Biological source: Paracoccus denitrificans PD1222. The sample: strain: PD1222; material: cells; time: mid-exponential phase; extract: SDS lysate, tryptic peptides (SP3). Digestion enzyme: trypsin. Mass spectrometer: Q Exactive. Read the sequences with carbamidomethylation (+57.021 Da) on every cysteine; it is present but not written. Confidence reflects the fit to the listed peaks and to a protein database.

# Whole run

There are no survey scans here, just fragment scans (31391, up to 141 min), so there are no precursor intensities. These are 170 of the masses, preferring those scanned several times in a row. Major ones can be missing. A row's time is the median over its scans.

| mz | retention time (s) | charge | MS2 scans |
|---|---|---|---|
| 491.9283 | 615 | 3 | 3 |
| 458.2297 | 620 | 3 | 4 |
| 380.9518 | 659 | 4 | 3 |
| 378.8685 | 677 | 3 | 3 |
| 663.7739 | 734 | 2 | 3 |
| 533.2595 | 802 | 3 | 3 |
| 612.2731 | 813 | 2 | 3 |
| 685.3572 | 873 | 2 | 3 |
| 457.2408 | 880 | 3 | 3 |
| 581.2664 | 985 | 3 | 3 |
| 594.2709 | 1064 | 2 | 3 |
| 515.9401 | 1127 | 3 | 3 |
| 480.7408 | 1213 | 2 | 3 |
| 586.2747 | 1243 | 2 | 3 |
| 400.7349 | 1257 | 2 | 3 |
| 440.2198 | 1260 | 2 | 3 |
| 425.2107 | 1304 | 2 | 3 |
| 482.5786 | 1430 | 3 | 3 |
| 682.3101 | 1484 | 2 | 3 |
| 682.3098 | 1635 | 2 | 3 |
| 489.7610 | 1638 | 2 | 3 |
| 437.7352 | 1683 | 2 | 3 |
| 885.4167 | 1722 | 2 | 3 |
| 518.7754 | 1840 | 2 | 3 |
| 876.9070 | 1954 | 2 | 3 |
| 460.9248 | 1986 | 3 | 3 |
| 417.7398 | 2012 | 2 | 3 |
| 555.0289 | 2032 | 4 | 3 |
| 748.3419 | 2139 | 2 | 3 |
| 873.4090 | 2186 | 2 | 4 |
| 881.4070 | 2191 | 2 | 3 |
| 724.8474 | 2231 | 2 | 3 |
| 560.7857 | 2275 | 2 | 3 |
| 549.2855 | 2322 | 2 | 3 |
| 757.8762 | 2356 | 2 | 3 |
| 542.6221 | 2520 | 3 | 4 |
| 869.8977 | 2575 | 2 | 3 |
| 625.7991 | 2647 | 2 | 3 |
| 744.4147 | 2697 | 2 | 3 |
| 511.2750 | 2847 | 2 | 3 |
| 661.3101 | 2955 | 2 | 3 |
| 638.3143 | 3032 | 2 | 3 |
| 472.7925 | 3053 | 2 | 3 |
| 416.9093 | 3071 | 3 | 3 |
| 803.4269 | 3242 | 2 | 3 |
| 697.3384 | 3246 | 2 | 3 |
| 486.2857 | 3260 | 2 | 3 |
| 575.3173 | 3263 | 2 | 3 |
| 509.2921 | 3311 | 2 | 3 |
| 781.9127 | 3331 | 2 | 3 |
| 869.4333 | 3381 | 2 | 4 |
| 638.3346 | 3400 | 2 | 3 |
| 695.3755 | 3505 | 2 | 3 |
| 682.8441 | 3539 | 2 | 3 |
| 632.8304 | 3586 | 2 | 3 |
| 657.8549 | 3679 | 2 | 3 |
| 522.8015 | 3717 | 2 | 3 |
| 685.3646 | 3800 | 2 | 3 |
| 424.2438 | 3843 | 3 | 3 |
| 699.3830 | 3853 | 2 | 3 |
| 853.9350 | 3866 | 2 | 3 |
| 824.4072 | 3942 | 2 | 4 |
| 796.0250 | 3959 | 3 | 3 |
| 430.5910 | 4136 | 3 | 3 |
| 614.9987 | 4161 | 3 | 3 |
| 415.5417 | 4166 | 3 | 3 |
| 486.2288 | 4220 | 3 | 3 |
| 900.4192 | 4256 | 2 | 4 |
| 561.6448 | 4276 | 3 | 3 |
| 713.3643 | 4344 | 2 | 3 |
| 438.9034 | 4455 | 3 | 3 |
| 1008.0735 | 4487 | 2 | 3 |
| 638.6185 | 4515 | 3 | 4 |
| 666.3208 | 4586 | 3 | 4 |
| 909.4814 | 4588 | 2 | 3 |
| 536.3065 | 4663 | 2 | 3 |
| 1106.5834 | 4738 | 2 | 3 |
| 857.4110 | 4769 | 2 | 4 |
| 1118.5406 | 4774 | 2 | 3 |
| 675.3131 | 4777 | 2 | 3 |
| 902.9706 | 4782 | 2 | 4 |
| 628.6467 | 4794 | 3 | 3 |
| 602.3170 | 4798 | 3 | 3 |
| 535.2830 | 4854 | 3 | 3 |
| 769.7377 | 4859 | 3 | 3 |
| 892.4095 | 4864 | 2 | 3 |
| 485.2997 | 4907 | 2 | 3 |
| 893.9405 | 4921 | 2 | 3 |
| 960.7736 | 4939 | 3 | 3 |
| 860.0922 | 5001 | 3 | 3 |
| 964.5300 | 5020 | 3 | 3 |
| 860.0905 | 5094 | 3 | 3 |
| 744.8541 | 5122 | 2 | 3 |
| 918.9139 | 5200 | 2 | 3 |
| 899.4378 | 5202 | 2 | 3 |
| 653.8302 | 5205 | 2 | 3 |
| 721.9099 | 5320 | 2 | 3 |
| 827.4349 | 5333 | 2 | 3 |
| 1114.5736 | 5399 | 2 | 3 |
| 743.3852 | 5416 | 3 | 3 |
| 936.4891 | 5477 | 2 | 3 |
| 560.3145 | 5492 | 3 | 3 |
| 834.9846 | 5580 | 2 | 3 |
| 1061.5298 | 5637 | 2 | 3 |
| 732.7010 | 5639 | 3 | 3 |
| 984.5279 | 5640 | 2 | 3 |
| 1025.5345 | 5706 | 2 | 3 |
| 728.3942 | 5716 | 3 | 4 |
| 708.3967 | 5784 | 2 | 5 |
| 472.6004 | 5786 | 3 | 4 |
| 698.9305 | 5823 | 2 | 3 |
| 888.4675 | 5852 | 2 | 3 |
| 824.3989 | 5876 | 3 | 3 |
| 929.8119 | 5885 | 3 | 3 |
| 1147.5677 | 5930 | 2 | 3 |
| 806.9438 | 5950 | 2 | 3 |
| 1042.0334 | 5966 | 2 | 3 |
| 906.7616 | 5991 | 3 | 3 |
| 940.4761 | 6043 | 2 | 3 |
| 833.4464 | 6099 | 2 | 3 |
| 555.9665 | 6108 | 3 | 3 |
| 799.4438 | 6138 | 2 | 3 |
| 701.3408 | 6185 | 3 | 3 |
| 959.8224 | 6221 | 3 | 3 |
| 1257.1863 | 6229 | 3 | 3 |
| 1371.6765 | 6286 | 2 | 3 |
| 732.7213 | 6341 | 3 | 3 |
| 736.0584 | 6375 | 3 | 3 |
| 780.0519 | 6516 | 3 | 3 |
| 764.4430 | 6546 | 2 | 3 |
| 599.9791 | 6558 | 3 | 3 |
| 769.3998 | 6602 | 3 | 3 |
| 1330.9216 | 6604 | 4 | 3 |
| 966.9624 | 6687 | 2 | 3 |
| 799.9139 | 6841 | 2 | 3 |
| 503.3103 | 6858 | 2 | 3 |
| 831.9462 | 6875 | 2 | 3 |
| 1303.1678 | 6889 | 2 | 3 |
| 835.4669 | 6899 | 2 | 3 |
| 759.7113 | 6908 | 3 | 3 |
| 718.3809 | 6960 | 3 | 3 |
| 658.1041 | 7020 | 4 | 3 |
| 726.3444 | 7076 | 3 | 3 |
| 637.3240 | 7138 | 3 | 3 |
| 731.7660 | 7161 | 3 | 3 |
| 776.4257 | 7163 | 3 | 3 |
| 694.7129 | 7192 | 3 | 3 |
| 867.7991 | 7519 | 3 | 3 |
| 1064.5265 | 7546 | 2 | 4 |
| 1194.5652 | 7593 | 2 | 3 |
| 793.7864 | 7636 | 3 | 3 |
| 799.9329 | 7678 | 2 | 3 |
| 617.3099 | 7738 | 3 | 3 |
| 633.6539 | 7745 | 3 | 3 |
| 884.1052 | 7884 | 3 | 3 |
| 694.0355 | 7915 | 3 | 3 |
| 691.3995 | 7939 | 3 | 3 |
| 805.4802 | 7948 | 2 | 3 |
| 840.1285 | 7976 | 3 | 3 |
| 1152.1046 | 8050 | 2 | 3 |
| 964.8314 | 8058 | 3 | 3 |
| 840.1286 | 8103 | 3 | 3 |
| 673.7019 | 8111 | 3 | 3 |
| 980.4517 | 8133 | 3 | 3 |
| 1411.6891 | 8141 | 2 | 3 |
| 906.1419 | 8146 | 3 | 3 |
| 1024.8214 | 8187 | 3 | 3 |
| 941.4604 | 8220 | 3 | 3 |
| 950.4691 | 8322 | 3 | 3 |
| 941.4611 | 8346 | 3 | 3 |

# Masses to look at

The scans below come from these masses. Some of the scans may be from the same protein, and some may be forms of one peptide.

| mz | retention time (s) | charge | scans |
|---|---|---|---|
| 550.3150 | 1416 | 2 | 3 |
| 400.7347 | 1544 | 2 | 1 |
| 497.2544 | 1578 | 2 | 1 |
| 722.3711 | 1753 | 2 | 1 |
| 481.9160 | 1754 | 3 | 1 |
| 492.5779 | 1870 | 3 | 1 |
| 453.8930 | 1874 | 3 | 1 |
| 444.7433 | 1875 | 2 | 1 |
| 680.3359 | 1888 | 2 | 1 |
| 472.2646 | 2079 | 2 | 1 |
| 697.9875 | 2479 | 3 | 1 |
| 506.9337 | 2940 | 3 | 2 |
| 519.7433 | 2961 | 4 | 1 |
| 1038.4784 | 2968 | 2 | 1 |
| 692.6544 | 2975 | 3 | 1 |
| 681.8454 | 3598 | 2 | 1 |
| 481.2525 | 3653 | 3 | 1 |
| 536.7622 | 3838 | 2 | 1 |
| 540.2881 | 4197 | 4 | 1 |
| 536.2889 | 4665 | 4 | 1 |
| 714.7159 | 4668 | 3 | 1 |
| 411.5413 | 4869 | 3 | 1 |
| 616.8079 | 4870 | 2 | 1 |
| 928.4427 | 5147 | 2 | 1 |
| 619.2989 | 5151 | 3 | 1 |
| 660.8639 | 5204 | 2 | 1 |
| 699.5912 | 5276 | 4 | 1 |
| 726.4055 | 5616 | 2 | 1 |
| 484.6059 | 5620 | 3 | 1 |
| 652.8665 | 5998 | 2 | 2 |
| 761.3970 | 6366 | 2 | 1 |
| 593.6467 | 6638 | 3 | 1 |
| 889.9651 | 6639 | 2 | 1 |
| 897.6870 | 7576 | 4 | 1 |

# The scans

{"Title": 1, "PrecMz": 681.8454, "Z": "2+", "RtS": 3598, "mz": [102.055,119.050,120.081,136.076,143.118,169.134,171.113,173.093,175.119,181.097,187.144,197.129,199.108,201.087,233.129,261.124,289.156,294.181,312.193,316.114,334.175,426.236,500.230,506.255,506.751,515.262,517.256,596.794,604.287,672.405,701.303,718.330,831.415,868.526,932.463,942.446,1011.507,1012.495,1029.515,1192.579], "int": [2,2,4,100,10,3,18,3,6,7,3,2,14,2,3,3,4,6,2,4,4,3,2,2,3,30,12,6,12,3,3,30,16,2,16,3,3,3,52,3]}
Annotated peaks:
136.076 → immonium Y
1029.515 → y9
515.262 → y9++
718.330 → y6
171.113 → b2
932.463 → y8
831.415 → y7
199.108 → PT internal
604.287 → y5
517.256 → y4
143.118 → a2
181.097 → PT-H2O internal
175.119 → y1
596.794 → y10++
294.181 → PTI-H2O internal
334.175 → b3
506.751 → y9-NH3++
1012.495 → y9-NH3
1192.579 → y10
261.124 → YP internal
426.236 → PTIN internal
1011.507 → y9-H2O
233.129 → YP-CO internal
701.303 → y6-NH3
500.230 → y4-NH3
312.193 → PTI internal
506.255 → y9-H2O++
Leading candidate: GLYPTINSPMNR
Probability: 99%
Close rivals: none

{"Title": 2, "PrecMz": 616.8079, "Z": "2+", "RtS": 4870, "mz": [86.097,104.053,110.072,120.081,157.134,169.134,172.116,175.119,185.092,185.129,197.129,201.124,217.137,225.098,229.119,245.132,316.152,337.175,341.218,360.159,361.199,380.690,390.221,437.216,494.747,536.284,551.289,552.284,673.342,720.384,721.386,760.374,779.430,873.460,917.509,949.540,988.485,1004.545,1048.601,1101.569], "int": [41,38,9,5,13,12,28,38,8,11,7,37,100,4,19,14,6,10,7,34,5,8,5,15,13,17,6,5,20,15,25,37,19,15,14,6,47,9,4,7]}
Annotated peaks:
217.137 → a2
988.485 → y8
86.097 → immonium L/I
175.119 → y1
104.053 → immonium M
201.124 → LS internal
760.374 → y6
360.159 → b3
673.342 → y5
229.119 → ID internal
536.284 → y4
437.216 → y3
873.460 → y7
245.132 → b2
494.747 → y8++
337.175 → y5++
110.072 → immonium H
380.690 → y6++
1101.569 → y9
316.152 → DLS internal
551.289 → y9++
120.081 → immonium F
225.098 → SH internal
Leading candidate: MIDLSHVFDR
Probability: 99%
Close rivals: none
Probably mixed in: AIVGLPHWLAR (2+), giving b2 185.129, b4 341.218, y6 779.430, y8 949.540, y9 1048.601

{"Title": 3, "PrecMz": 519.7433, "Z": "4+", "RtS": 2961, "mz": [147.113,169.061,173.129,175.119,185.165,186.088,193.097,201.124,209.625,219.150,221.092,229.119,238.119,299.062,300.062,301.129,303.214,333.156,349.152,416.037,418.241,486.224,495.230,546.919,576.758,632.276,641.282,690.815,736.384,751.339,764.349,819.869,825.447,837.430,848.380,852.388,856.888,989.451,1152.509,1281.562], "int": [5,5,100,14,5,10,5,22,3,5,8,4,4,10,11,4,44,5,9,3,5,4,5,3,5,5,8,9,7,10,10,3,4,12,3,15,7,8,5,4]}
Annotated peaks:
173.129 → a2
303.214 → y2
201.124 → b2
852.388 → y7
175.119 → y1
764.349 → y12++
751.339 → y6
186.088 → GQ internal
690.815 → y11++
349.152 → YGQ internal
221.092 → YG internal
641.282 → y10++
989.451 → y8
856.888 → y14++
495.230 → y8++
193.097 → YG-CO internal
576.758 → y9++
632.276 → y10-H2O++
1152.509 → y9
333.156 → GQF internal
418.241 → y3
486.224 → y8-H2O++
301.129 → YH internal
229.119 → VE internal
1281.562 → y10
819.869 → y13-NH3++
848.380 → y14-NH3++
209.625 → y3++
Leading candidate: TVYGQFVEYHTSMDDKR
Probability: 99%
Close rivals: none

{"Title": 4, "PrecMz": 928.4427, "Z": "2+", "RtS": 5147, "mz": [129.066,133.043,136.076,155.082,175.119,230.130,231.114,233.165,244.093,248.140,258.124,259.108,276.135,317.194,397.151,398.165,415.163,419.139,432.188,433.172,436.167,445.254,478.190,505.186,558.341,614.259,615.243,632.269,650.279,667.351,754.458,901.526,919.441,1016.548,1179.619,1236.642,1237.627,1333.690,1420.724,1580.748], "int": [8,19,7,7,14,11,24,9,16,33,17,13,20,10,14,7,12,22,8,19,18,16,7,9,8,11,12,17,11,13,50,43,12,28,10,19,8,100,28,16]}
Annotated peaks:
1333.690 → y12
754.458 → y7
901.526 → y8
248.140 → a2
1420.724 → y13
1016.548 → y9
419.139 → b3-NH3
276.135 → b2
433.172 → PGYD internal
133.043 → immonium C(cam)
1236.642 → y11
436.167 → b3
258.124 → b2-H2O
445.254 → y4
1580.748 → y14
175.119 → y1
667.351 → y12++
259.108 → b2-NH3
919.441 → prec-H2O++
1179.619 → y10
317.194 → y3
505.186 → b4-H2O
558.341 → y5
136.076 → immonium Y
155.082 → PG internal
Leading candidate: QFCSPGYDFPVIQAAR
Probability: 99%
Close rivals: none

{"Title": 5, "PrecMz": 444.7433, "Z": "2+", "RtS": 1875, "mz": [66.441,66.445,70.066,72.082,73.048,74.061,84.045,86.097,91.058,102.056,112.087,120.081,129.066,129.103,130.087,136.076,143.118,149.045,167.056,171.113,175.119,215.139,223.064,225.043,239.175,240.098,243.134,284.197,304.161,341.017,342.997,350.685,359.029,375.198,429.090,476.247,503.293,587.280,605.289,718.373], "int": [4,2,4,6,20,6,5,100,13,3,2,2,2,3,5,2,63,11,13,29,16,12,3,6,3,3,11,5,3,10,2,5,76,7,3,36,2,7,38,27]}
Annotated peaks:
86.097 → immonium L/I
143.118 → a2
605.289 → y5
476.247 → y4
171.113 → b2
718.373 → y6
175.119 → y1
215.139 → LE-CO internal
243.134 → LE internal
587.280 → y5-H2O
375.198 → y3
74.061 → immonium T
284.197 → b3
350.685 → y6-H2O++
84.045 → immonium E-H2O
102.056 → immonium E
304.161 → y2
112.087 → immonium R-NH3
Leading candidate: GLLETAER
Probability: 99%
Close rivals: none

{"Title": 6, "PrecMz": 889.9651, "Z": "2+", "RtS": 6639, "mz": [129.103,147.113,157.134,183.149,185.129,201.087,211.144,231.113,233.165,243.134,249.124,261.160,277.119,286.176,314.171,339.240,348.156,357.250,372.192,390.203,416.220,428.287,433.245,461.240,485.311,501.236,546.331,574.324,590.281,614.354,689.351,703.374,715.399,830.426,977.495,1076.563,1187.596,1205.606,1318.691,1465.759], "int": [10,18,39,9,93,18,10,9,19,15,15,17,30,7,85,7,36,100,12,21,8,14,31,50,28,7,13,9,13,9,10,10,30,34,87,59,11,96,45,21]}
Annotated peaks:
357.250 → y3
1205.606 → y11
185.129 → b2
977.495 → y9
314.171 → b3
1076.563 → y10
461.240 → b4
1318.691 → y12
157.134 → a2
348.156 → AEF internal
830.426 → y8
433.245 → a4
277.119 → EF internal
715.399 → y7
485.311 → y5
1465.759 → y13
390.203 → EFI internal
233.165 → FI-CO internal
147.113 → y1
201.087 → AE internal
261.160 → FI internal
243.134 → IE internal
249.124 → EF-CO internal
428.287 → y4
546.331 → a5
372.192 → EFI-H2O internal
1187.596 → y11-H2O
129.103 → y1-H2O
211.144 → PL internal
703.374 → b6
183.149 → PL-CO internal
614.354 → y6
574.324 → b5
339.240 → y3-H2O
286.176 → a3
Leading candidate: LAEFIEVFDTEGAPLK
Probability: 99%
Close rivals: none

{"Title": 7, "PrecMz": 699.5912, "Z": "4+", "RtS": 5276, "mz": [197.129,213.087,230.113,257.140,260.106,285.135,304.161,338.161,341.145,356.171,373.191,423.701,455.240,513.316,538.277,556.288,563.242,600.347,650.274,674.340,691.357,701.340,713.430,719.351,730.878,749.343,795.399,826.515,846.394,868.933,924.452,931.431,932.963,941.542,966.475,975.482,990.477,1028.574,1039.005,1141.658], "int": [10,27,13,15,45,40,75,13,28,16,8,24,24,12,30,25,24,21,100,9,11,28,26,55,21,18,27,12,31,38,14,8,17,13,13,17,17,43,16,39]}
Annotated peaks:
650.274 → y6
304.161 → y2
719.351 → b6
285.135 → b2
868.933 → y15++
846.394 → y8
538.277 → b5-H2O
701.340 → b6-H2O
341.145 → PDQ internal
213.087 → PD internal
795.399 → y14++
556.288 → b5
563.242 → y5
455.240 → b4
423.701 → y8++
730.878 → y13++
749.343 → y7
990.477 → y17++
975.482 → b16++
932.963 → y16++
1039.005 → y18++
356.171 → b3
257.140 → a2
924.452 → y16-NH3++
338.161 → b3-H2O
966.475 → b16-H2O++
691.357 → a6
197.129 → PV internal
674.340 → y12++
931.431 → b8
Leading candidate: HFAVTYPDQFELRPFTPVSGSDER
Probability: 99%
Close rivals: none

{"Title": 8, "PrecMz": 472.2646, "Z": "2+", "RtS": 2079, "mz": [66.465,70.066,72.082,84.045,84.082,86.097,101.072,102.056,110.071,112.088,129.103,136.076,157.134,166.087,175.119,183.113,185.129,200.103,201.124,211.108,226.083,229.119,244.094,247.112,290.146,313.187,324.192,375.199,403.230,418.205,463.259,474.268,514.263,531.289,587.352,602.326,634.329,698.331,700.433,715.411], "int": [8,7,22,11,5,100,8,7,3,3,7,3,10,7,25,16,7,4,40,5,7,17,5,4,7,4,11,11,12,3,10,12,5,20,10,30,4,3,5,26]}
Annotated peaks:
86.097 → immonium L/I
175.119 → y1
72.082 → immonium V
474.268 → y4
84.045 → immonium E-H2O
375.199 → y3
463.259 → prec-H2O++
587.352 → y5
101.072 → a1
102.056 → immonium E
226.083 → b2-H2O
244.094 → b2
700.433 → y6
112.088 → immonium R-NH3
Leading candidate: QDILVAER
Probability: 95%
Close rivals: none
Probably mixed in: EVLAQIDR (2+), giving b2 229.119, y2 290.146, y3 403.230, y4 531.289, y5 602.326, y6 715.411

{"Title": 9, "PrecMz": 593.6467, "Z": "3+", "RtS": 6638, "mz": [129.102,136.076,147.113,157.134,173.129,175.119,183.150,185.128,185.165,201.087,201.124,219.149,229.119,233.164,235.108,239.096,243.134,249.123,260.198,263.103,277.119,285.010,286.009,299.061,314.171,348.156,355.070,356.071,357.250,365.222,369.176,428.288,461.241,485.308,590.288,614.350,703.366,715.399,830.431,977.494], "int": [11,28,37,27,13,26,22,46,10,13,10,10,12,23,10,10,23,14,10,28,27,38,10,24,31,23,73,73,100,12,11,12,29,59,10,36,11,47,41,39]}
Same neutral mass as scan 6, in a different charge state and at about the same time. Recurring here: that scan's y1, y3, y4, y5, y6, y7, y8 and y9.
Annotated peaks:
357.250 → y3
485.308 → y5
715.399 → y7
185.128 → b2
830.431 → y8
977.494 → y9
147.113 → y1
614.350 → y6
314.171 → b3
461.241 → b4
263.103 → FD internal
277.119 → EF internal
157.134 → a2
348.156 → AEF internal
243.134 → IE internal
249.123 → EF-CO internal
201.087 → AE internal
229.119 → EV internal
428.288 → y4
703.366 → b6
129.102 → y1-H2O
260.198 → y2
201.124 → EV-CO internal
235.108 → FD-CO internal
Leading candidate: LAEFIEVFDTEGAPLK
Probability: 99%
Close rivals: none

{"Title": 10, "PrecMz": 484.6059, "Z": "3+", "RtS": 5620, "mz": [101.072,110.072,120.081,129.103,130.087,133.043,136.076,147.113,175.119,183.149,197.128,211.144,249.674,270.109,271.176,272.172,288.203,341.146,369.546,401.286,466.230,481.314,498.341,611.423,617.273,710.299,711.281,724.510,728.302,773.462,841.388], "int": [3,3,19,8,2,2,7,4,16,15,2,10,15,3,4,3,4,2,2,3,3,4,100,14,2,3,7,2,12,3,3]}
Annotated peaks:
498.341 → y4
175.119 → y1
249.674 → y4++
183.149 → LP-CO internal
611.423 → y5
728.302 → b7
211.144 → LP internal
711.281 → b7-NH3
271.176 → y2-NH3
481.314 → y4-NH3
288.203 → y2
101.072 → immonium Q
401.286 → y3
270.109 → GPD internal
841.388 → b8
710.299 → b7-H2O
724.510 → y6
133.043 → immonium C(cam)
341.146 → PDQ internal
Leading candidate: IGCGPDQLLPIIR
Probability: 99%
Close rivals: none

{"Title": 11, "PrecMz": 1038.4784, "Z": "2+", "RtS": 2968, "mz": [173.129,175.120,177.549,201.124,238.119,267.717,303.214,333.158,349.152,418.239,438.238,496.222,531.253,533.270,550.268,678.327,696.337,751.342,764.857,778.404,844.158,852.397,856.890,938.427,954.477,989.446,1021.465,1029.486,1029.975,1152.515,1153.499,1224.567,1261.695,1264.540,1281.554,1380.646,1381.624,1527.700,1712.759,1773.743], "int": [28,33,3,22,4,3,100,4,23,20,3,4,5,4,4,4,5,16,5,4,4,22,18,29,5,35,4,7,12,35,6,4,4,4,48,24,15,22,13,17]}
Same neutral mass as scan 3, in a different charge state and at about the same time. Recurring here: scan 3's y2, y3, y6, y7, y8, y9, y10 and y14++.
Annotated peaks:
303.214 → y2
1281.554 → y10
1152.515 → y9
989.446 → y8
175.120 → y1
938.427 → y15++
173.129 → a2
349.152 → YGQ internal
201.124 → b2
1527.700 → y12
852.397 → y7
418.239 → y3
856.890 → y14++
1773.743 → b15
751.342 → y6
1712.759 → y14
1029.975 → prec-NH3++
1029.486 → prec-H2O++
696.337 → b6
531.253 → b5-H2O
678.327 → b6-H2O
533.270 → y4
1264.540 → y10-NH3
496.222 → YGQF internal
1224.567 → b10
333.158 → GQF internal
Leading candidate: TVYGQFVEYHTSMDDKR
Probability: 99%
Close rivals: none

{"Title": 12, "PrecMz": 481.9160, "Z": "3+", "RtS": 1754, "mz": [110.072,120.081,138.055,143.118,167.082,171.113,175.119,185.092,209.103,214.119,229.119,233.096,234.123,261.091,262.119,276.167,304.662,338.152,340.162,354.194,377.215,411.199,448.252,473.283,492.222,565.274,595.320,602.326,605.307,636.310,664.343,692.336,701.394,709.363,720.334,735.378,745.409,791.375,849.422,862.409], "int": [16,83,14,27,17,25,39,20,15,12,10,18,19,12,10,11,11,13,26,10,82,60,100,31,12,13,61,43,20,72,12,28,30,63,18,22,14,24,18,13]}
Annotated peaks:
448.252 → y4
120.081 → immonium F
377.215 → y3
636.310 → b7
709.363 → y6
595.320 → y5
411.199 → b4
175.119 → y1
692.336 → y6-NH3
143.118 → AV-CO internal
340.162 → b3
171.113 → AV internal
735.378 → b8
185.092 → b2-H2O
234.123 → NF-CO internal
849.422 → b9
110.072 → immonium H
209.103 → HA internal
565.274 → b6
214.119 → VN internal
276.167 → y2
262.119 → NF internal
Leading candidate: TTHAPGAVNFATTR
Probability: 99%
Close rivals: none

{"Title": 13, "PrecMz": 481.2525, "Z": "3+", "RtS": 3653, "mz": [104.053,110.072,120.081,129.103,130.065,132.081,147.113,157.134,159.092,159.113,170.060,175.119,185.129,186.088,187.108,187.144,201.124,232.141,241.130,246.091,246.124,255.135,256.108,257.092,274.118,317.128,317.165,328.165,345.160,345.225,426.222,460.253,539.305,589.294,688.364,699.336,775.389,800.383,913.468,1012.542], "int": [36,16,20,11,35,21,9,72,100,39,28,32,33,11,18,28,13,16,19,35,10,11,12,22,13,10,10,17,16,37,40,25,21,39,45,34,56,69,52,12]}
Annotated peaks:
157.134 → a2
800.383 → y7
913.468 → y8
426.222 → y4
104.053 → immonium M
246.091 → GGM internal
699.336 → y6
185.129 → b2
175.119 → y1
539.305 → y5
110.072 → immonium H
345.160 → GGMV internal
1012.542 → y9
186.088 → AGG internal
317.128 → AGGM internal
Leading candidate: LAGGMVLTCLGGHR
Probability: 99%
Close rivals: none

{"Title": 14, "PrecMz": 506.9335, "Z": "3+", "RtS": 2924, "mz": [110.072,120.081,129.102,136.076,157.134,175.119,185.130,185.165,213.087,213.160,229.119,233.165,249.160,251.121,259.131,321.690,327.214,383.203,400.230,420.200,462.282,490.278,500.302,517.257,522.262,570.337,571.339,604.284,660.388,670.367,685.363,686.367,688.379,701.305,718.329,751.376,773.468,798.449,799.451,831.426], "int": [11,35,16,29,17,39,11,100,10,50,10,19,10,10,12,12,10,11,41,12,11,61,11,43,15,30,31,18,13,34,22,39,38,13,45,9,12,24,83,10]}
Relative to scan 1, the neutral mass is about 156.10 Da heavier. Shared peaks include scan 1's y1, y4, y5, y6 and y7. Moved by the same mass: that scan's b2 to 327.214 (b3 here), b3 to 490.278 (b4 here).
Annotated peaks:
490.278 → b4
718.329 → y6
517.257 → y4
175.119 → y1
688.379 → b6
670.367 → b6-H2O
136.076 → immonium Y
604.284 → y5
701.305 → y6-NH3
660.388 → a6
259.131 → y4++
420.200 → y3
462.282 → a4
327.214 → b3
831.426 → y7
Leading candidate: RGLYPTINSPMNR
Probability: 99%
Close rivals: none
Probably mixed in: LVLDAVPQR (2+), giving b2 213.160, y3 400.230, y5 570.337, y6 685.363, y7 798.449

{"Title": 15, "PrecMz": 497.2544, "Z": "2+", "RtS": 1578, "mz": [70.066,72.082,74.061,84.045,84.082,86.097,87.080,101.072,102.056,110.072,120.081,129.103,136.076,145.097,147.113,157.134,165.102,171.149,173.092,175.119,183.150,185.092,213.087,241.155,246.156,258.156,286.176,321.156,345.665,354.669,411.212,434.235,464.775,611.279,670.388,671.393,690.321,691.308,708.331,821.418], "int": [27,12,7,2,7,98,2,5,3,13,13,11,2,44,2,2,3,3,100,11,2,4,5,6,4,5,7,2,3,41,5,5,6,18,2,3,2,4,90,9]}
Annotated peaks:
173.092 → b2
86.097 → immonium L/I
708.331 → y6
145.097 → a2
354.669 → y6++
70.066 → immonium P
611.279 → y5
175.119 → y1
821.418 → y7
74.061 → a1
286.176 → b3
213.087 → PD internal
411.212 → y7++
185.092 → PD-CO internal
691.308 → y6-NH3
345.665 → y6-H2O++
136.076 → immonium Y
690.321 → y6-H2O
321.156 → y2-NH3
Leading candidate: TALPDGTYR
Probability: 99%
Close rivals: none

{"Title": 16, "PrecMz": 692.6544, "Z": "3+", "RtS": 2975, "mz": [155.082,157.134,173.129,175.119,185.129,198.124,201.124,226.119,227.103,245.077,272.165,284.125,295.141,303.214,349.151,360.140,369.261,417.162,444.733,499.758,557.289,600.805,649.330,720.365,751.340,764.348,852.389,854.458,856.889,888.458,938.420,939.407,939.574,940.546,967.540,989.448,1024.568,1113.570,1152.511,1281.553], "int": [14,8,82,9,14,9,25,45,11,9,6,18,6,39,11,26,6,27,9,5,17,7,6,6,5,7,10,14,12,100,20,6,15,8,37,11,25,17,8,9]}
Same neutral mass as scan 11, at another charge and at about the same time. Recurring here: scan 11's y2, y6, y7, y8, y9, y10, y14++ and y15++.
Annotated peaks:
173.129 → a2
303.214 → y2
201.124 → b2
938.420 → y15++
856.889 → y14++
989.448 → y8
349.151 → YGQ internal
852.389 → y7
1281.553 → y10
175.119 → y1
1152.511 → y9
764.348 → y12++
751.340 → y6
Leading candidate: TVYGQFVEYHTSMDDKR
Probability: 99%
Close rivals: none
Probably mixed in: IVRPEQMIGPED (2+), giving y3 360.140, b3 369.261, y4 417.162, b7 854.458, b8 967.540, b9 1024.568

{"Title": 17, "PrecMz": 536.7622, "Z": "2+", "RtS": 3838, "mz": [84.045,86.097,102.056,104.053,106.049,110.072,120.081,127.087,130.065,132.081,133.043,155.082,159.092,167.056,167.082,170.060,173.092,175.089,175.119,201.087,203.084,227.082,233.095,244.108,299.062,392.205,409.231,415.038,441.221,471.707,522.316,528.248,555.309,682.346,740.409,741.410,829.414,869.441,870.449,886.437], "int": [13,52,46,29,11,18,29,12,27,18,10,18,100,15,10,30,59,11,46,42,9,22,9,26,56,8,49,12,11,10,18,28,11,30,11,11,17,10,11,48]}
Annotated peaks:
159.092 → immonium W
86.097 → immonium L/I
409.231 → y3
886.437 → y7
175.119 → y1
682.346 → y5
120.081 → immonium F
528.248 → prec-NH3++
244.108 → b2
522.316 → y4
110.072 → immonium H
829.414 → y6
133.043 → immonium C(cam)
392.205 → y3-NH3
Leading candidate: WGFCLPHR
Probability: 99%
Close rivals: none

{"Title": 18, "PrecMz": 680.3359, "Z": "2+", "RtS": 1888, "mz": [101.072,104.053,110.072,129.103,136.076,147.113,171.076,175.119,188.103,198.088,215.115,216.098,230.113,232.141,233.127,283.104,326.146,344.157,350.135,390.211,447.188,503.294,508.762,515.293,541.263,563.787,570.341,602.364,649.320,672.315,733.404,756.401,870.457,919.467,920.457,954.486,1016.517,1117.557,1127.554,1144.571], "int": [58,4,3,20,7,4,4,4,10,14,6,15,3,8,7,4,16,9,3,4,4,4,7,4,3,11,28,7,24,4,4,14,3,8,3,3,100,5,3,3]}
Annotated peaks:
1016.517 → y9
101.072 → immonium Q
570.341 → y5
326.146 → b3-H2O
216.098 → b2
756.401 → y7
198.088 → b2-H2O
563.787 → y10-H2O++
188.103 → a2
344.157 → b3
919.467 → y8
232.141 → y2
136.076 → immonium Y
508.762 → y9++
215.115 → y2-NH3
175.119 → y1
447.188 → PYGE internal
350.135 → YGE internal
1127.554 → y10-NH3
1144.571 → y10
230.113 → TQ internal
Leading candidate: NTQPYGEPQLGR
Probability: 99%
Close rivals: none
Probably mixed in: SAM[Oxidation]ADHMVIASGR (2+), giving y4 390.211, y5 503.294, y6 602.364, y7 733.404

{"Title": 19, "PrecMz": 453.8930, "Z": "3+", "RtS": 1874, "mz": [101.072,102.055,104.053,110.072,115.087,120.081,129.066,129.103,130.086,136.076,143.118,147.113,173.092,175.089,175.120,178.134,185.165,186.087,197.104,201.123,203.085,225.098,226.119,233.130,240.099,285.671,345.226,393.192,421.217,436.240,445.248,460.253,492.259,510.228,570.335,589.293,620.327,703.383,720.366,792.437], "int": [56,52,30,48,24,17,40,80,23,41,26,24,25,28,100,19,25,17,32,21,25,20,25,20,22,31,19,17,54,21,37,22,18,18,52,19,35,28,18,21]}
Annotated peaks:
175.120 → y1
101.072 → immonium Q
570.335 → y5
102.055 → immonium E
136.076 → immonium Y
285.671 → y5++
345.226 → y3
Leading candidate: NTQPYGEPQLGR
Probability: 90%
Close rivals: none

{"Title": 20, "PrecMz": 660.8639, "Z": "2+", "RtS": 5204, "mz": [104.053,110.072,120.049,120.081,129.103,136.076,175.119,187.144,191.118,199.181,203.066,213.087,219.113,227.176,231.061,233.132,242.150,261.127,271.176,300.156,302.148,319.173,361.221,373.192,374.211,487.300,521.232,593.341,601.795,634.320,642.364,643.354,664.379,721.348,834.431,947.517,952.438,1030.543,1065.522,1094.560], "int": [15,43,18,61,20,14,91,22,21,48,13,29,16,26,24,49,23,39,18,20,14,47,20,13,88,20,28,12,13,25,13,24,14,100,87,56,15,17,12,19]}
Annotated peaks:
721.348 → y7
175.119 → y1
374.211 → b3
834.431 → y8
947.517 → y9
233.132 → LM[Oxidation]-CO internal
199.181 → a2
319.173 → y3
261.127 → LM[Oxidation] internal
521.232 → y5
227.176 → b2
634.320 → y6
487.300 → b4
1094.560 → y10
104.053 → immonium M
302.148 → y3-NH3
203.066 → SD internal
Leading candidate: LLM[Oxidation]ILSLSDGSR
Probability: 99%
Close rivals: none

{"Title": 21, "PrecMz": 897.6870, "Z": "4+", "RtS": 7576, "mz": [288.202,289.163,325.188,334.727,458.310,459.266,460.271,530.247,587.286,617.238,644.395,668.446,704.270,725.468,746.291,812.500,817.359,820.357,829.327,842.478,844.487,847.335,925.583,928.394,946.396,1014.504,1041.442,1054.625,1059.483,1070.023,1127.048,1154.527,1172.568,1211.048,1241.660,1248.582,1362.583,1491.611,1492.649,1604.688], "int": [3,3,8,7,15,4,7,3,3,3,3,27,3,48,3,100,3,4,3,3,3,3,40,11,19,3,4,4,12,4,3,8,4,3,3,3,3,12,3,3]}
Annotated peaks:
812.500 → y8
725.468 → y7
925.583 → y9
668.446 → y6
946.396 → b9
458.310 → y4
1059.483 → b10
928.394 → b9-H2O
325.188 → GPLG internal
334.727 → y6++
1054.625 → y10
1172.568 → b11
617.238 → b6
829.327 → b8-H2O
746.291 → b7
847.335 → b8
288.202 → y2
Leading candidate: LEGDSDETVLISSYLCHPSMANNELSGPLGLLR
Probability: 90%
Close rivals: none

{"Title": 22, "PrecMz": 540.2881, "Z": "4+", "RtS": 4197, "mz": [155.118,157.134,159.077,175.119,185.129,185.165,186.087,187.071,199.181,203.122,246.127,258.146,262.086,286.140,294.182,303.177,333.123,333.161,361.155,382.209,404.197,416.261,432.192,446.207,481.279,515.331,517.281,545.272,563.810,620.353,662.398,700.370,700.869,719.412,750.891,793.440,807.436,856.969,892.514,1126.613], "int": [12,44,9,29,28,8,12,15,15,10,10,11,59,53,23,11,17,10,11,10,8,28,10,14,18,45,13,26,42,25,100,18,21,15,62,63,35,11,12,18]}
Annotated peaks:
750.891 → y13++
262.086 → GGM[Oxidation] internal
157.134 → a2
563.810 → y10++
807.436 → y14++
185.129 → b2
545.272 → b6
620.353 → y11++
294.182 → y2
700.869 → y12++ M+1
700.370 → y12++
1126.613 → y10
481.279 → b6-CH4SO
333.123 → AGGM[Oxidation] internal
719.412 → y6
446.207 → b5
517.281 → a6
186.087 → AGG internal
361.155 → GGM[Oxidation]V internal
856.969 → y15++
432.192 → TCLG internal
382.209 → b5-CH4SO
Leading candidate: LAGGM[Oxidation]VLTCLGGHRPTLNFK
Probability: 90%
Close rivals: none
Probably mixed in: ADVMFVIQR (2+), giving y1 175.119, b2 187.071, b3 286.140, y2 303.177, y3 416.261, y4 515.331, y5 662.398, y6 793.440, y7 892.514

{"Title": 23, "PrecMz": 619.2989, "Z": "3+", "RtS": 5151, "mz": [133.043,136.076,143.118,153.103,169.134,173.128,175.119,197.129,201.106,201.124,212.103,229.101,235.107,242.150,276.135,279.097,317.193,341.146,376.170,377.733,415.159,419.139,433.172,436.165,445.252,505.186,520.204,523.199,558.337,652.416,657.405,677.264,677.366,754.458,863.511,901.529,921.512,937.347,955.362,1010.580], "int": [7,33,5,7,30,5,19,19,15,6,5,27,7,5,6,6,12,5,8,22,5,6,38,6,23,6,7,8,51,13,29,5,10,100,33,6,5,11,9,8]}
The same neutral mass as scan 4, in a different charge state and at about the same time. The peaks in common include scan 4's b2, b3, y1, y3, y4, y5, y7 and y8.
Annotated peaks:
754.458 → y7
558.337 → y5
433.172 → PGYD internal
136.076 → immonium Y
169.134 → PV-CO internal
657.405 → y6
445.252 → y4
377.733 → y7++
197.129 → PV internal
175.119 → y1
317.193 → y3
937.347 → b8-H2O
955.362 → b8
523.199 → b4
133.043 → immonium C(cam)
419.139 → b3-NH3
279.097 → YD internal
901.529 → y8
276.135 → b2
436.165 → b3
505.186 → b4-H2O
242.150 → IQ internal
Leading candidate: QFCSPGYDFPVIQAAR
Probability: 99%
Close rivals: none

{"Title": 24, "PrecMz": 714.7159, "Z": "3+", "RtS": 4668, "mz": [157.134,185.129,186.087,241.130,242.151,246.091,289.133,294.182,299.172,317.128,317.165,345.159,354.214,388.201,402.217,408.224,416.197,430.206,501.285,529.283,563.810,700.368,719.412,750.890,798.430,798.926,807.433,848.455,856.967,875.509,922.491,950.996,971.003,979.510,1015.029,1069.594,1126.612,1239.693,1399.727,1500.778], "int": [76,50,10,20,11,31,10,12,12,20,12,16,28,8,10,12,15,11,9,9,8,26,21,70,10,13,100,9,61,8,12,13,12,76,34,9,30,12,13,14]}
Against scan 22, this peptide measures about 16.00 Da lighter. The peaks in common include that scan's y2, y6, y10, y10++, y12++, y13++, y14++ and y15++. Shifted by that mass: that scan's b6 to 529.283.
Annotated peaks:
807.433 → y14++
979.510 → y18++
157.134 → a2
750.890 → y13++
856.967 → y15++
185.129 → b2
1015.029 → y19++
246.091 → GGM internal
1126.612 → y10
700.368 → y12++
719.412 → y6
317.128 → AGGM internal
345.159 → GGMV internal
1500.778 → y13
950.996 → y17++
1399.727 → y12
798.926 → y14-NH3++
1239.693 → y11
299.172 → b4
408.224 → y3
294.182 → y2
922.491 → y16++
971.003 → y18-NH3++
242.151 → b3
798.430 → y14-H2O++
186.087 → AGG internal
501.285 → a6
529.283 → b6
848.455 → y15-NH3++
1069.594 → y9
875.509 → y7
563.810 → y10++
Leading candidate: LAGGMVLTCLGGHRPTLNFK
Probability: 99%
Close rivals: none

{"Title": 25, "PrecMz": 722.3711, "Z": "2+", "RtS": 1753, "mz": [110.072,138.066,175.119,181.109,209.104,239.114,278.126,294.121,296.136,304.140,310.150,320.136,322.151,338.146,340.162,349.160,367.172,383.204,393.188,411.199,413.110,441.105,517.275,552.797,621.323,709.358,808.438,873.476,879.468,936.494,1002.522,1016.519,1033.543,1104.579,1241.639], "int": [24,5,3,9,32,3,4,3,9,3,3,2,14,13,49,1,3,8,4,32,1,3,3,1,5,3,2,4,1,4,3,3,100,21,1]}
Same neutral mass as scan 12, in a different charge state and at about the same time. Shared peaks include that scan's b3, b4, y1 and y6.
Annotated peaks:
1033.543 → y10
340.162 → b3
209.104 → HA internal
411.199 → b4
110.072 → immonium H
1104.579 → y11
322.151 → b3-H2O
181.109 → HA-CO internal
383.204 → a4
621.323 → y12++
936.494 → y9
393.188 → b4-H2O
709.358 → y6
175.119 → y1
310.150 → THA internal
239.114 → TH internal
1016.519 → y10-NH3
517.275 → y10++
808.438 → y7
879.468 → y8
552.797 → y11++
1241.639 → y12
Leading candidate: TTHAPGAVNFATTR
Probability: 99%
Close rivals: none

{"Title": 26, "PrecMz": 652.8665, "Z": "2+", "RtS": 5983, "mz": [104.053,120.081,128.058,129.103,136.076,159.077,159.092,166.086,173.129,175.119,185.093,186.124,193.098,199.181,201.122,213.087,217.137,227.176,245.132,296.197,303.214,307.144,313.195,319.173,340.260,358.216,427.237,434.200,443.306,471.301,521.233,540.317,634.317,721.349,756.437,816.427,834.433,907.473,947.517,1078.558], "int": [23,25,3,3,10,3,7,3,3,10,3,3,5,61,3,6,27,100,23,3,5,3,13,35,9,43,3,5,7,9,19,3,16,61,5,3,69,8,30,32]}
Compared with scan 20, this peptide measures about 15.99 Da lighter. Shared peaks include that scan's b2, y1, y3, y5, y6, y7, y8 and y9. Moved by the same mass: that scan's b3 to 358.216, b4 to 471.301, y10 to 1078.558.
Annotated peaks:
227.176 → b2
834.433 → y8
199.181 → a2
721.349 → y7
358.216 → b3
319.173 → y3
1078.558 → y10
947.517 → y9
217.137 → LM-CO internal
245.132 → LM internal
104.053 → immonium M
521.233 → y5
634.317 → y6
175.119 → y1
471.301 → b4
443.306 → a4
434.200 → y4
816.427 → y8-H2O
201.122 → LS internal
173.129 → LS-CO internal
Leading candidate: LLMILSLSDGSR
Probability: 99%
Close rivals: none

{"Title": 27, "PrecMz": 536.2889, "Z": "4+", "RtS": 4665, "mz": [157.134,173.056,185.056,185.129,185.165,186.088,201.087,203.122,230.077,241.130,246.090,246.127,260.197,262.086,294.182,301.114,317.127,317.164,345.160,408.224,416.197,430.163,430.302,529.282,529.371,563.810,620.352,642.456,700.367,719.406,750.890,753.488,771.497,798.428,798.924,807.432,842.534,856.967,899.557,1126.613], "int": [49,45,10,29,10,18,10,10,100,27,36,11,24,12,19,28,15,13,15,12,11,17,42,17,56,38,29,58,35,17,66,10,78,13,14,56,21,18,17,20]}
Same neutral mass as scan 24, at another charge and at about the same time. Recurring here: scan 24's y3, y6, y10, y10++, y12++, y13++, y14++ and y15++.
Annotated peaks:
750.890 → y13++
807.432 → y14++
157.134 → a2
563.810 → y10++
246.090 → GGM internal
700.367 → y12++
620.352 → y11++
185.129 → b2
1126.613 → y10
294.182 → y2
856.967 → y15++
186.088 → AGG internal
719.406 → y6
529.282 → b6
317.127 → AGGM internal
345.160 → GGMV internal
798.924 → y14-NH3++
798.428 → y14-H2O++
408.224 → y3
Leading candidate: LAGGMVLTCLGGHRPTLNFK
Probability: 99%
Close rivals: none
Probably mixed in: DGGAEIVGLLK (2+), giving b2 173.056, b3 230.077, y2 260.197, b4 301.114, y4 430.302, y5 529.371, y6 642.456, y7 771.497, y8 842.534, y9 899.557

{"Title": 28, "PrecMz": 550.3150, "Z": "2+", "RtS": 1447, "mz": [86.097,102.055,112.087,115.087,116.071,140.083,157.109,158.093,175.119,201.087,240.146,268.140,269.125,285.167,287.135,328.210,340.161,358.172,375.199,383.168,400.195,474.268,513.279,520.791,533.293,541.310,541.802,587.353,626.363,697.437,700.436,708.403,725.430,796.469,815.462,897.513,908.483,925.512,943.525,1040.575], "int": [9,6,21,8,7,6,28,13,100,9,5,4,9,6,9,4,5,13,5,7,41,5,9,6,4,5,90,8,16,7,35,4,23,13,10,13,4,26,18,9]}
Compared with scan 8, this peptide measures about 156.10 Da heavier. Shared peaks include that scan's y1, y3, y4, y5 and y6. Moved by the same mass: scan 8's b2 to 400.195 (b3 here).
Annotated peaks:
175.119 → y1
541.802 → prec-NH3++
400.195 → b3
700.436 → y6
157.109 → y1-H2O
925.512 → b8
725.430 → b6
112.087 → immonium R-NH3
943.525 → y8
626.363 → b5
796.469 → b7
158.093 → y1-NH3
358.172 → y3-NH3
897.513 → a8
815.462 → y7
287.135 → y2-NH3
513.279 → b4
86.097 → immonium L/I
201.087 → AE internal
587.353 → y5
383.168 → b3-NH3
697.437 → a6
102.055 → immonium E
285.167 → b2
375.199 → y3
541.310 → prec-H2O++
474.268 → y4
908.483 → b8-NH3
268.140 → b2-NH3
708.403 → b6-NH3
Leading candidate: RQDILVAER
Probability: 99%
Close rivals: none

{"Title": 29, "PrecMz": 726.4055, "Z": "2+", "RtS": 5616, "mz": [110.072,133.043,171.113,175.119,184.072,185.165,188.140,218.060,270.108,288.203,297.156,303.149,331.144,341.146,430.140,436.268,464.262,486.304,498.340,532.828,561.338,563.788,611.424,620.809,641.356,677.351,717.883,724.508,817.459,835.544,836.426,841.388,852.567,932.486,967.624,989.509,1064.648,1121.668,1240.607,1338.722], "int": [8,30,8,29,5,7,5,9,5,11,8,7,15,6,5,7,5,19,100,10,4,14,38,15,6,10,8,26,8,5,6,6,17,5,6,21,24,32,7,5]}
Same neutral mass as scan 10, at another charge and at about the same time. Recurring here: scan 10's b8, y1, y2, y4, y5 and y6.
Annotated peaks:
498.340 → y4
611.424 → y5
1121.668 → y10
133.043 → immonium C(cam)
175.119 → y1
724.508 → y6
1064.648 → y9
852.567 → y7
331.144 → b3
288.203 → y2
532.828 → y9++
218.060 → GC internal
171.113 → b2
303.149 → a3
341.146 → PDQ internal
641.356 → y11++
841.388 → b8
430.140 → CGPD internal
1338.722 → y12
270.108 → GPD internal
835.544 → y7-NH3
561.338 → y10++
Leading candidate: IGCGPDQLLPIIR
Probability: 99%
Close rivals: none

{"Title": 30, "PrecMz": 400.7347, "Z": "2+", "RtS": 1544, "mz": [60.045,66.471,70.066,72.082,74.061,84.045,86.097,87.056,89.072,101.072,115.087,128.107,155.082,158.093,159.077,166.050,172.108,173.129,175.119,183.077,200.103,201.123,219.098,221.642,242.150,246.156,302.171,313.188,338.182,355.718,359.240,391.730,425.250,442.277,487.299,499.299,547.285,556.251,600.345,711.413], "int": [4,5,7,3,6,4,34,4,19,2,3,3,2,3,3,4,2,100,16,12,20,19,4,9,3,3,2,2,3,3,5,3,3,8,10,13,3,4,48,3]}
Annotated peaks:
173.129 → a2
600.345 → y6
86.097 → immonium L/I
201.123 → b2
175.119 → y1
499.299 → y5
221.642 → y4++
442.277 → y4
70.066 → immonium P
74.061 → immonium T
60.045 → a1
391.730 → prec-H2O++
159.077 → TG internal
425.250 → y4-NH3
158.093 → y1-NH3
155.082 → GP internal
302.171 → b3
Leading candidate: SITGPGLR
Probability: 98%
Close rivals: none

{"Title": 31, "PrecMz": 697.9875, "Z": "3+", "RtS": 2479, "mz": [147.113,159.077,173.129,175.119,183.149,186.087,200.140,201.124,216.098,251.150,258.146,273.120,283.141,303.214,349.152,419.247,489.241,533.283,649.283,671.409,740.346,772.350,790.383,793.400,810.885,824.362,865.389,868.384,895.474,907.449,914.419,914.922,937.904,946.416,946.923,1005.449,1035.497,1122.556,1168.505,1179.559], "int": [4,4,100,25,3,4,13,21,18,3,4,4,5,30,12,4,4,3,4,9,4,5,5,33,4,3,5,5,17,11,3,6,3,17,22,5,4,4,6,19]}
Compared with scan 3, the neutral mass is about 16.00 Da heavier. Shared peaks include that scan's b2, y1 and y2. Moved by the same mass, divided by the ion's charge: scan 3's y7 to 868.384, y8 to 1005.449, y9 to 1168.505, y10++ to 649.283, y12++ to 772.350.
Annotated peaks:
173.129 → a2
303.214 → y2
175.119 → y1
946.923 → y15++ M+1
201.124 → b2
946.416 → y15++
349.152 → YGQ internal
914.922 → y15-CH4SO++ M+1
1168.505 → y9
772.350 → y12++
868.384 → y7
1005.449 → y8
186.087 → GQ internal
740.346 → y12-CH4SO++
649.283 → y10++
914.419 → y15-CH4SO++
937.904 → y15-NH3++
Leading candidate: TVYGQFVEYHTSM[Oxidation]DDKR
Probability: 99%
Close rivals: none
Probably mixed in: SQGSQNPYNMIR (2+), giving b2 216.098, b3 273.120, y3 419.247, y6 793.400, y7 907.449, y10 1179.559

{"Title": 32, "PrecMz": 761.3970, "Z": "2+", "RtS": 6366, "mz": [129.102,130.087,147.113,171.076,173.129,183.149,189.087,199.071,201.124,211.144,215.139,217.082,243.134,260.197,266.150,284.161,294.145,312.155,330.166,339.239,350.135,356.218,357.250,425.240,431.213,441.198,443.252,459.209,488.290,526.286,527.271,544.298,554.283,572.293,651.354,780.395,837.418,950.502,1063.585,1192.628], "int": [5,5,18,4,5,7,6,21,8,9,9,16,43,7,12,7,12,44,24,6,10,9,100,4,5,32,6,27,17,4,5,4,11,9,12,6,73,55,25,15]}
Annotated peaks:
357.250 → y3
837.418 → y7
950.502 → y8
312.155 → b3-H2O
243.134 → LE internal
441.198 → b4-H2O
459.209 → b4
1063.585 → y9
330.166 → b3
199.071 → b2-H2O
147.113 → y1
488.290 → y4
217.082 → b2
1192.628 → y10
651.354 → y5
554.283 → b5-H2O
350.135 → GEY internal
356.218 → LEI internal
215.139 → LE-CO internal
211.144 → PL internal
572.293 → b5
201.124 → SL internal
183.149 → PL-CO internal
260.197 → y2
780.395 → y6
443.252 → SLEI internal
189.087 → a2
339.239 → y3-H2O
431.213 → a4
130.087 → y1-NH3
129.102 → y1-H2O
173.129 → SL-CO internal
544.298 → a5
Leading candidate: ESLEILGEYMPLK
Probability: 99%
Close rivals: none

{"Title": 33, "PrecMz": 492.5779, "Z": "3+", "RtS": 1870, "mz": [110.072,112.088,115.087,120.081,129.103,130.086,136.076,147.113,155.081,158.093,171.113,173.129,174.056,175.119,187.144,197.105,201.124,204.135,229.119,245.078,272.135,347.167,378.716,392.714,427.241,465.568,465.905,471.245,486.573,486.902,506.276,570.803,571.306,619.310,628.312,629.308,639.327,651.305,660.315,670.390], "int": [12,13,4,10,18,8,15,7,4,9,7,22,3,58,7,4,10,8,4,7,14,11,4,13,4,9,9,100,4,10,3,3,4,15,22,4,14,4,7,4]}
Annotated peaks:
471.245 → prec-CH4SO+++
175.119 → y1
628.312 → b5
272.135 → b2
392.714 → b6++
112.088 → immonium R-NH3
486.902 → prec-NH3+++
158.093 → y1-NH3
660.315 → y11++
486.573 → prec-H2O+++
651.305 → b11++
571.306 → b4
Leading candidate: RDWLGRPGTM[Oxidation]DR
Probability: 98%
Close rivals: none

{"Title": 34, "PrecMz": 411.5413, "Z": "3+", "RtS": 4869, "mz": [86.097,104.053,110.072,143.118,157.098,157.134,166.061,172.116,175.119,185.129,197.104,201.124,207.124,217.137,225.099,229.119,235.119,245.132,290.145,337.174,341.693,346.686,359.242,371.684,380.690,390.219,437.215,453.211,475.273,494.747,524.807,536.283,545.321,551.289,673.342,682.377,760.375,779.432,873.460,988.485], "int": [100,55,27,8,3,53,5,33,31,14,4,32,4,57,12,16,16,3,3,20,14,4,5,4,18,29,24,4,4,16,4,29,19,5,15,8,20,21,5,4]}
The same neutral mass as scan 2, in a different charge state and at about the same time. Shared peaks include that scan's y5, y5++, y6, y6++, y7, y8, y8++ and y9++.
Annotated peaks:
86.097 → immonium L/I
217.137 → a2
104.053 → immonium M
201.124 → LS internal
175.119 → y1
536.283 → y4
110.072 → immonium H
437.215 → y3
760.375 → y6
337.174 → y5++
380.690 → y6++
494.747 → y8++
229.119 → ID internal
673.342 → y5
225.099 → SH internal
551.289 → y9++
873.460 → y7
988.485 → y8
197.104 → SH-CO internal
371.684 → y6-H2O++
453.211 → DLSH internal
290.145 → y2
245.132 → b2
Leading candidate: MIDLSHVFDR
Probability: 99%
Close rivals: none
Probably mixed in: AIVGLPHWLAR (3+), giving b2 185.129, y3 359.242, y4 545.321, y5 682.377, y6 779.432

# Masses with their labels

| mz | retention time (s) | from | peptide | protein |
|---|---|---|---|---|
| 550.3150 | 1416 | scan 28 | RQDILVAER | DUF4910 domain-containing protein (A1AY62) |
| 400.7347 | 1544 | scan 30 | SITGPGLR | DUF4910 domain-containing protein (A1AY62) |
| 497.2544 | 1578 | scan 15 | TALPDGTYR | DUF4910 domain-containing protein (A1AY62) |
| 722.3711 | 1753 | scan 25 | TTHAPGAVNFATTR | DUF4910 domain-containing protein (A1AY62) |
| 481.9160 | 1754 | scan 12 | TTHAPGAVNFATTR | DUF4910 domain-containing protein (A1AY62) |
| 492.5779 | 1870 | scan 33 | RDWLGRPGTM[Oxidation]DR | DUF4910 domain-containing protein (A1AY62) |
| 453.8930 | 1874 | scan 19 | NTQPYGEPQLGR | DUF4910 domain-containing protein (A1AY62) |
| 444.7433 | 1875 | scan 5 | GLLETAER | DUF4910 domain-containing protein (A1AY62) |
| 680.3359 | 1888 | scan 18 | NTQPYGEPQLGR | DUF4910 domain-containing protein (A1AY62) |
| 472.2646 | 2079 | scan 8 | QDILVAER | DUF4910 domain-containing protein (A1AY62) |
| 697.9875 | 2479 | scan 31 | TVYGQFVEYHTSM[Oxidation]DDKR | DUF4910 domain-containing protein (A1AY62) |
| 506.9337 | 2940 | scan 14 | RGLYPTINSPMNR | DUF4910 domain-containing protein (A1AY62) |
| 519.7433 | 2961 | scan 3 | TVYGQFVEYHTSMDDKR | DUF4910 domain-containing protein (A1AY62) |
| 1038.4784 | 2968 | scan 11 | TVYGQFVEYHTSMDDKR | DUF4910 domain-containing protein (A1AY62) |
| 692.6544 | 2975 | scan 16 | TVYGQFVEYHTSMDDKR | DUF4910 domain-containing protein (A1AY62) |
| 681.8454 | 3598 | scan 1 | GLYPTINSPMNR | DUF4910 domain-containing protein (A1AY62) |
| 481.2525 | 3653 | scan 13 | LAGGMVLTCLGGHR | DUF4910 domain-containing protein (A1AY62) |
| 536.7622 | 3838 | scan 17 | WGFCLPHR | DUF4910 domain-containing protein (A1AY62) |
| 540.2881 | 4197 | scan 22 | LAGGM[Oxidation]VLTCLGGHRPTLNFK | DUF4910 domain-containing protein (A1AY62) |
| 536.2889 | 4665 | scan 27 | LAGGMVLTCLGGHRPTLNFK | DUF4910 domain-containing protein (A1AY62) |
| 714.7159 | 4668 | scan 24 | LAGGMVLTCLGGHRPTLNFK | DUF4910 domain-containing protein (A1AY62) |
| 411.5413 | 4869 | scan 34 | MIDLSHVFDR | DUF4910 domain-containing protein (A1AY62) |
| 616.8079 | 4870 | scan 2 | MIDLSHVFDR | DUF4910 domain-containing protein (A1AY62) |
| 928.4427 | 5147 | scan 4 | QFCSPGYDFPVIQAAR | DUF4910 domain-containing protein (A1AY62) |
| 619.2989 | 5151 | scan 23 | QFCSPGYDFPVIQAAR | DUF4910 domain-containing protein (A1AY62) |
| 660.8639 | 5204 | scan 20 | LLM[Oxidation]ILSLSDGSR | DUF4910 domain-containing protein (A1AY62) |
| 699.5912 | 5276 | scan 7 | HFAVTYPDQFELRPFTPVSGSDER | DUF4910 domain-containing protein (A1AY62) |
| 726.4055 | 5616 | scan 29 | IGCGPDQLLPIIR | DUF4910 domain-containing protein (A1AY62) |
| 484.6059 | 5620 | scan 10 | IGCGPDQLLPIIR | DUF4910 domain-containing protein (A1AY62) |
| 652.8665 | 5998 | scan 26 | LLMILSLSDGSR | DUF4910 domain-containing protein (A1AY62) |
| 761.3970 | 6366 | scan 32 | ESLEILGEYMPLK | DUF4910 domain-containing protein (A1AY62) |
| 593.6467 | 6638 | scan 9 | LAEFIEVFDTEGAPLK | DUF4910 domain-containing protein (A1AY62) |
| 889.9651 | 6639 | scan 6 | LAEFIEVFDTEGAPLK | DUF4910 domain-containing protein (A1AY62) |
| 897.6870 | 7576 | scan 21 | LEGDSDETVLISSYLCHPSMANNELSGPLGLLR | DUF4910 domain-containing protein (A1AY62) |

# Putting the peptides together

- Scans 1, 2, 3, 4, 5, 6, 7, 8, 9, 10, 11, 12, 13, 14, 15, 16, 17, 18, 19, 20, 21, 22, 23, 24, 25, 26, 27, 28, 29, 30, 31, 32, 33 and 34: 22 peptides of DUF4910 domain-containing protein (Pden_0089, A1AY62). These scans cover residues 1-10, 17-37, 122-129, 132-140, 145-191, 232-251, 255-266, 270-326, 340-380, 397-429 and 433-441 of its 443 residues.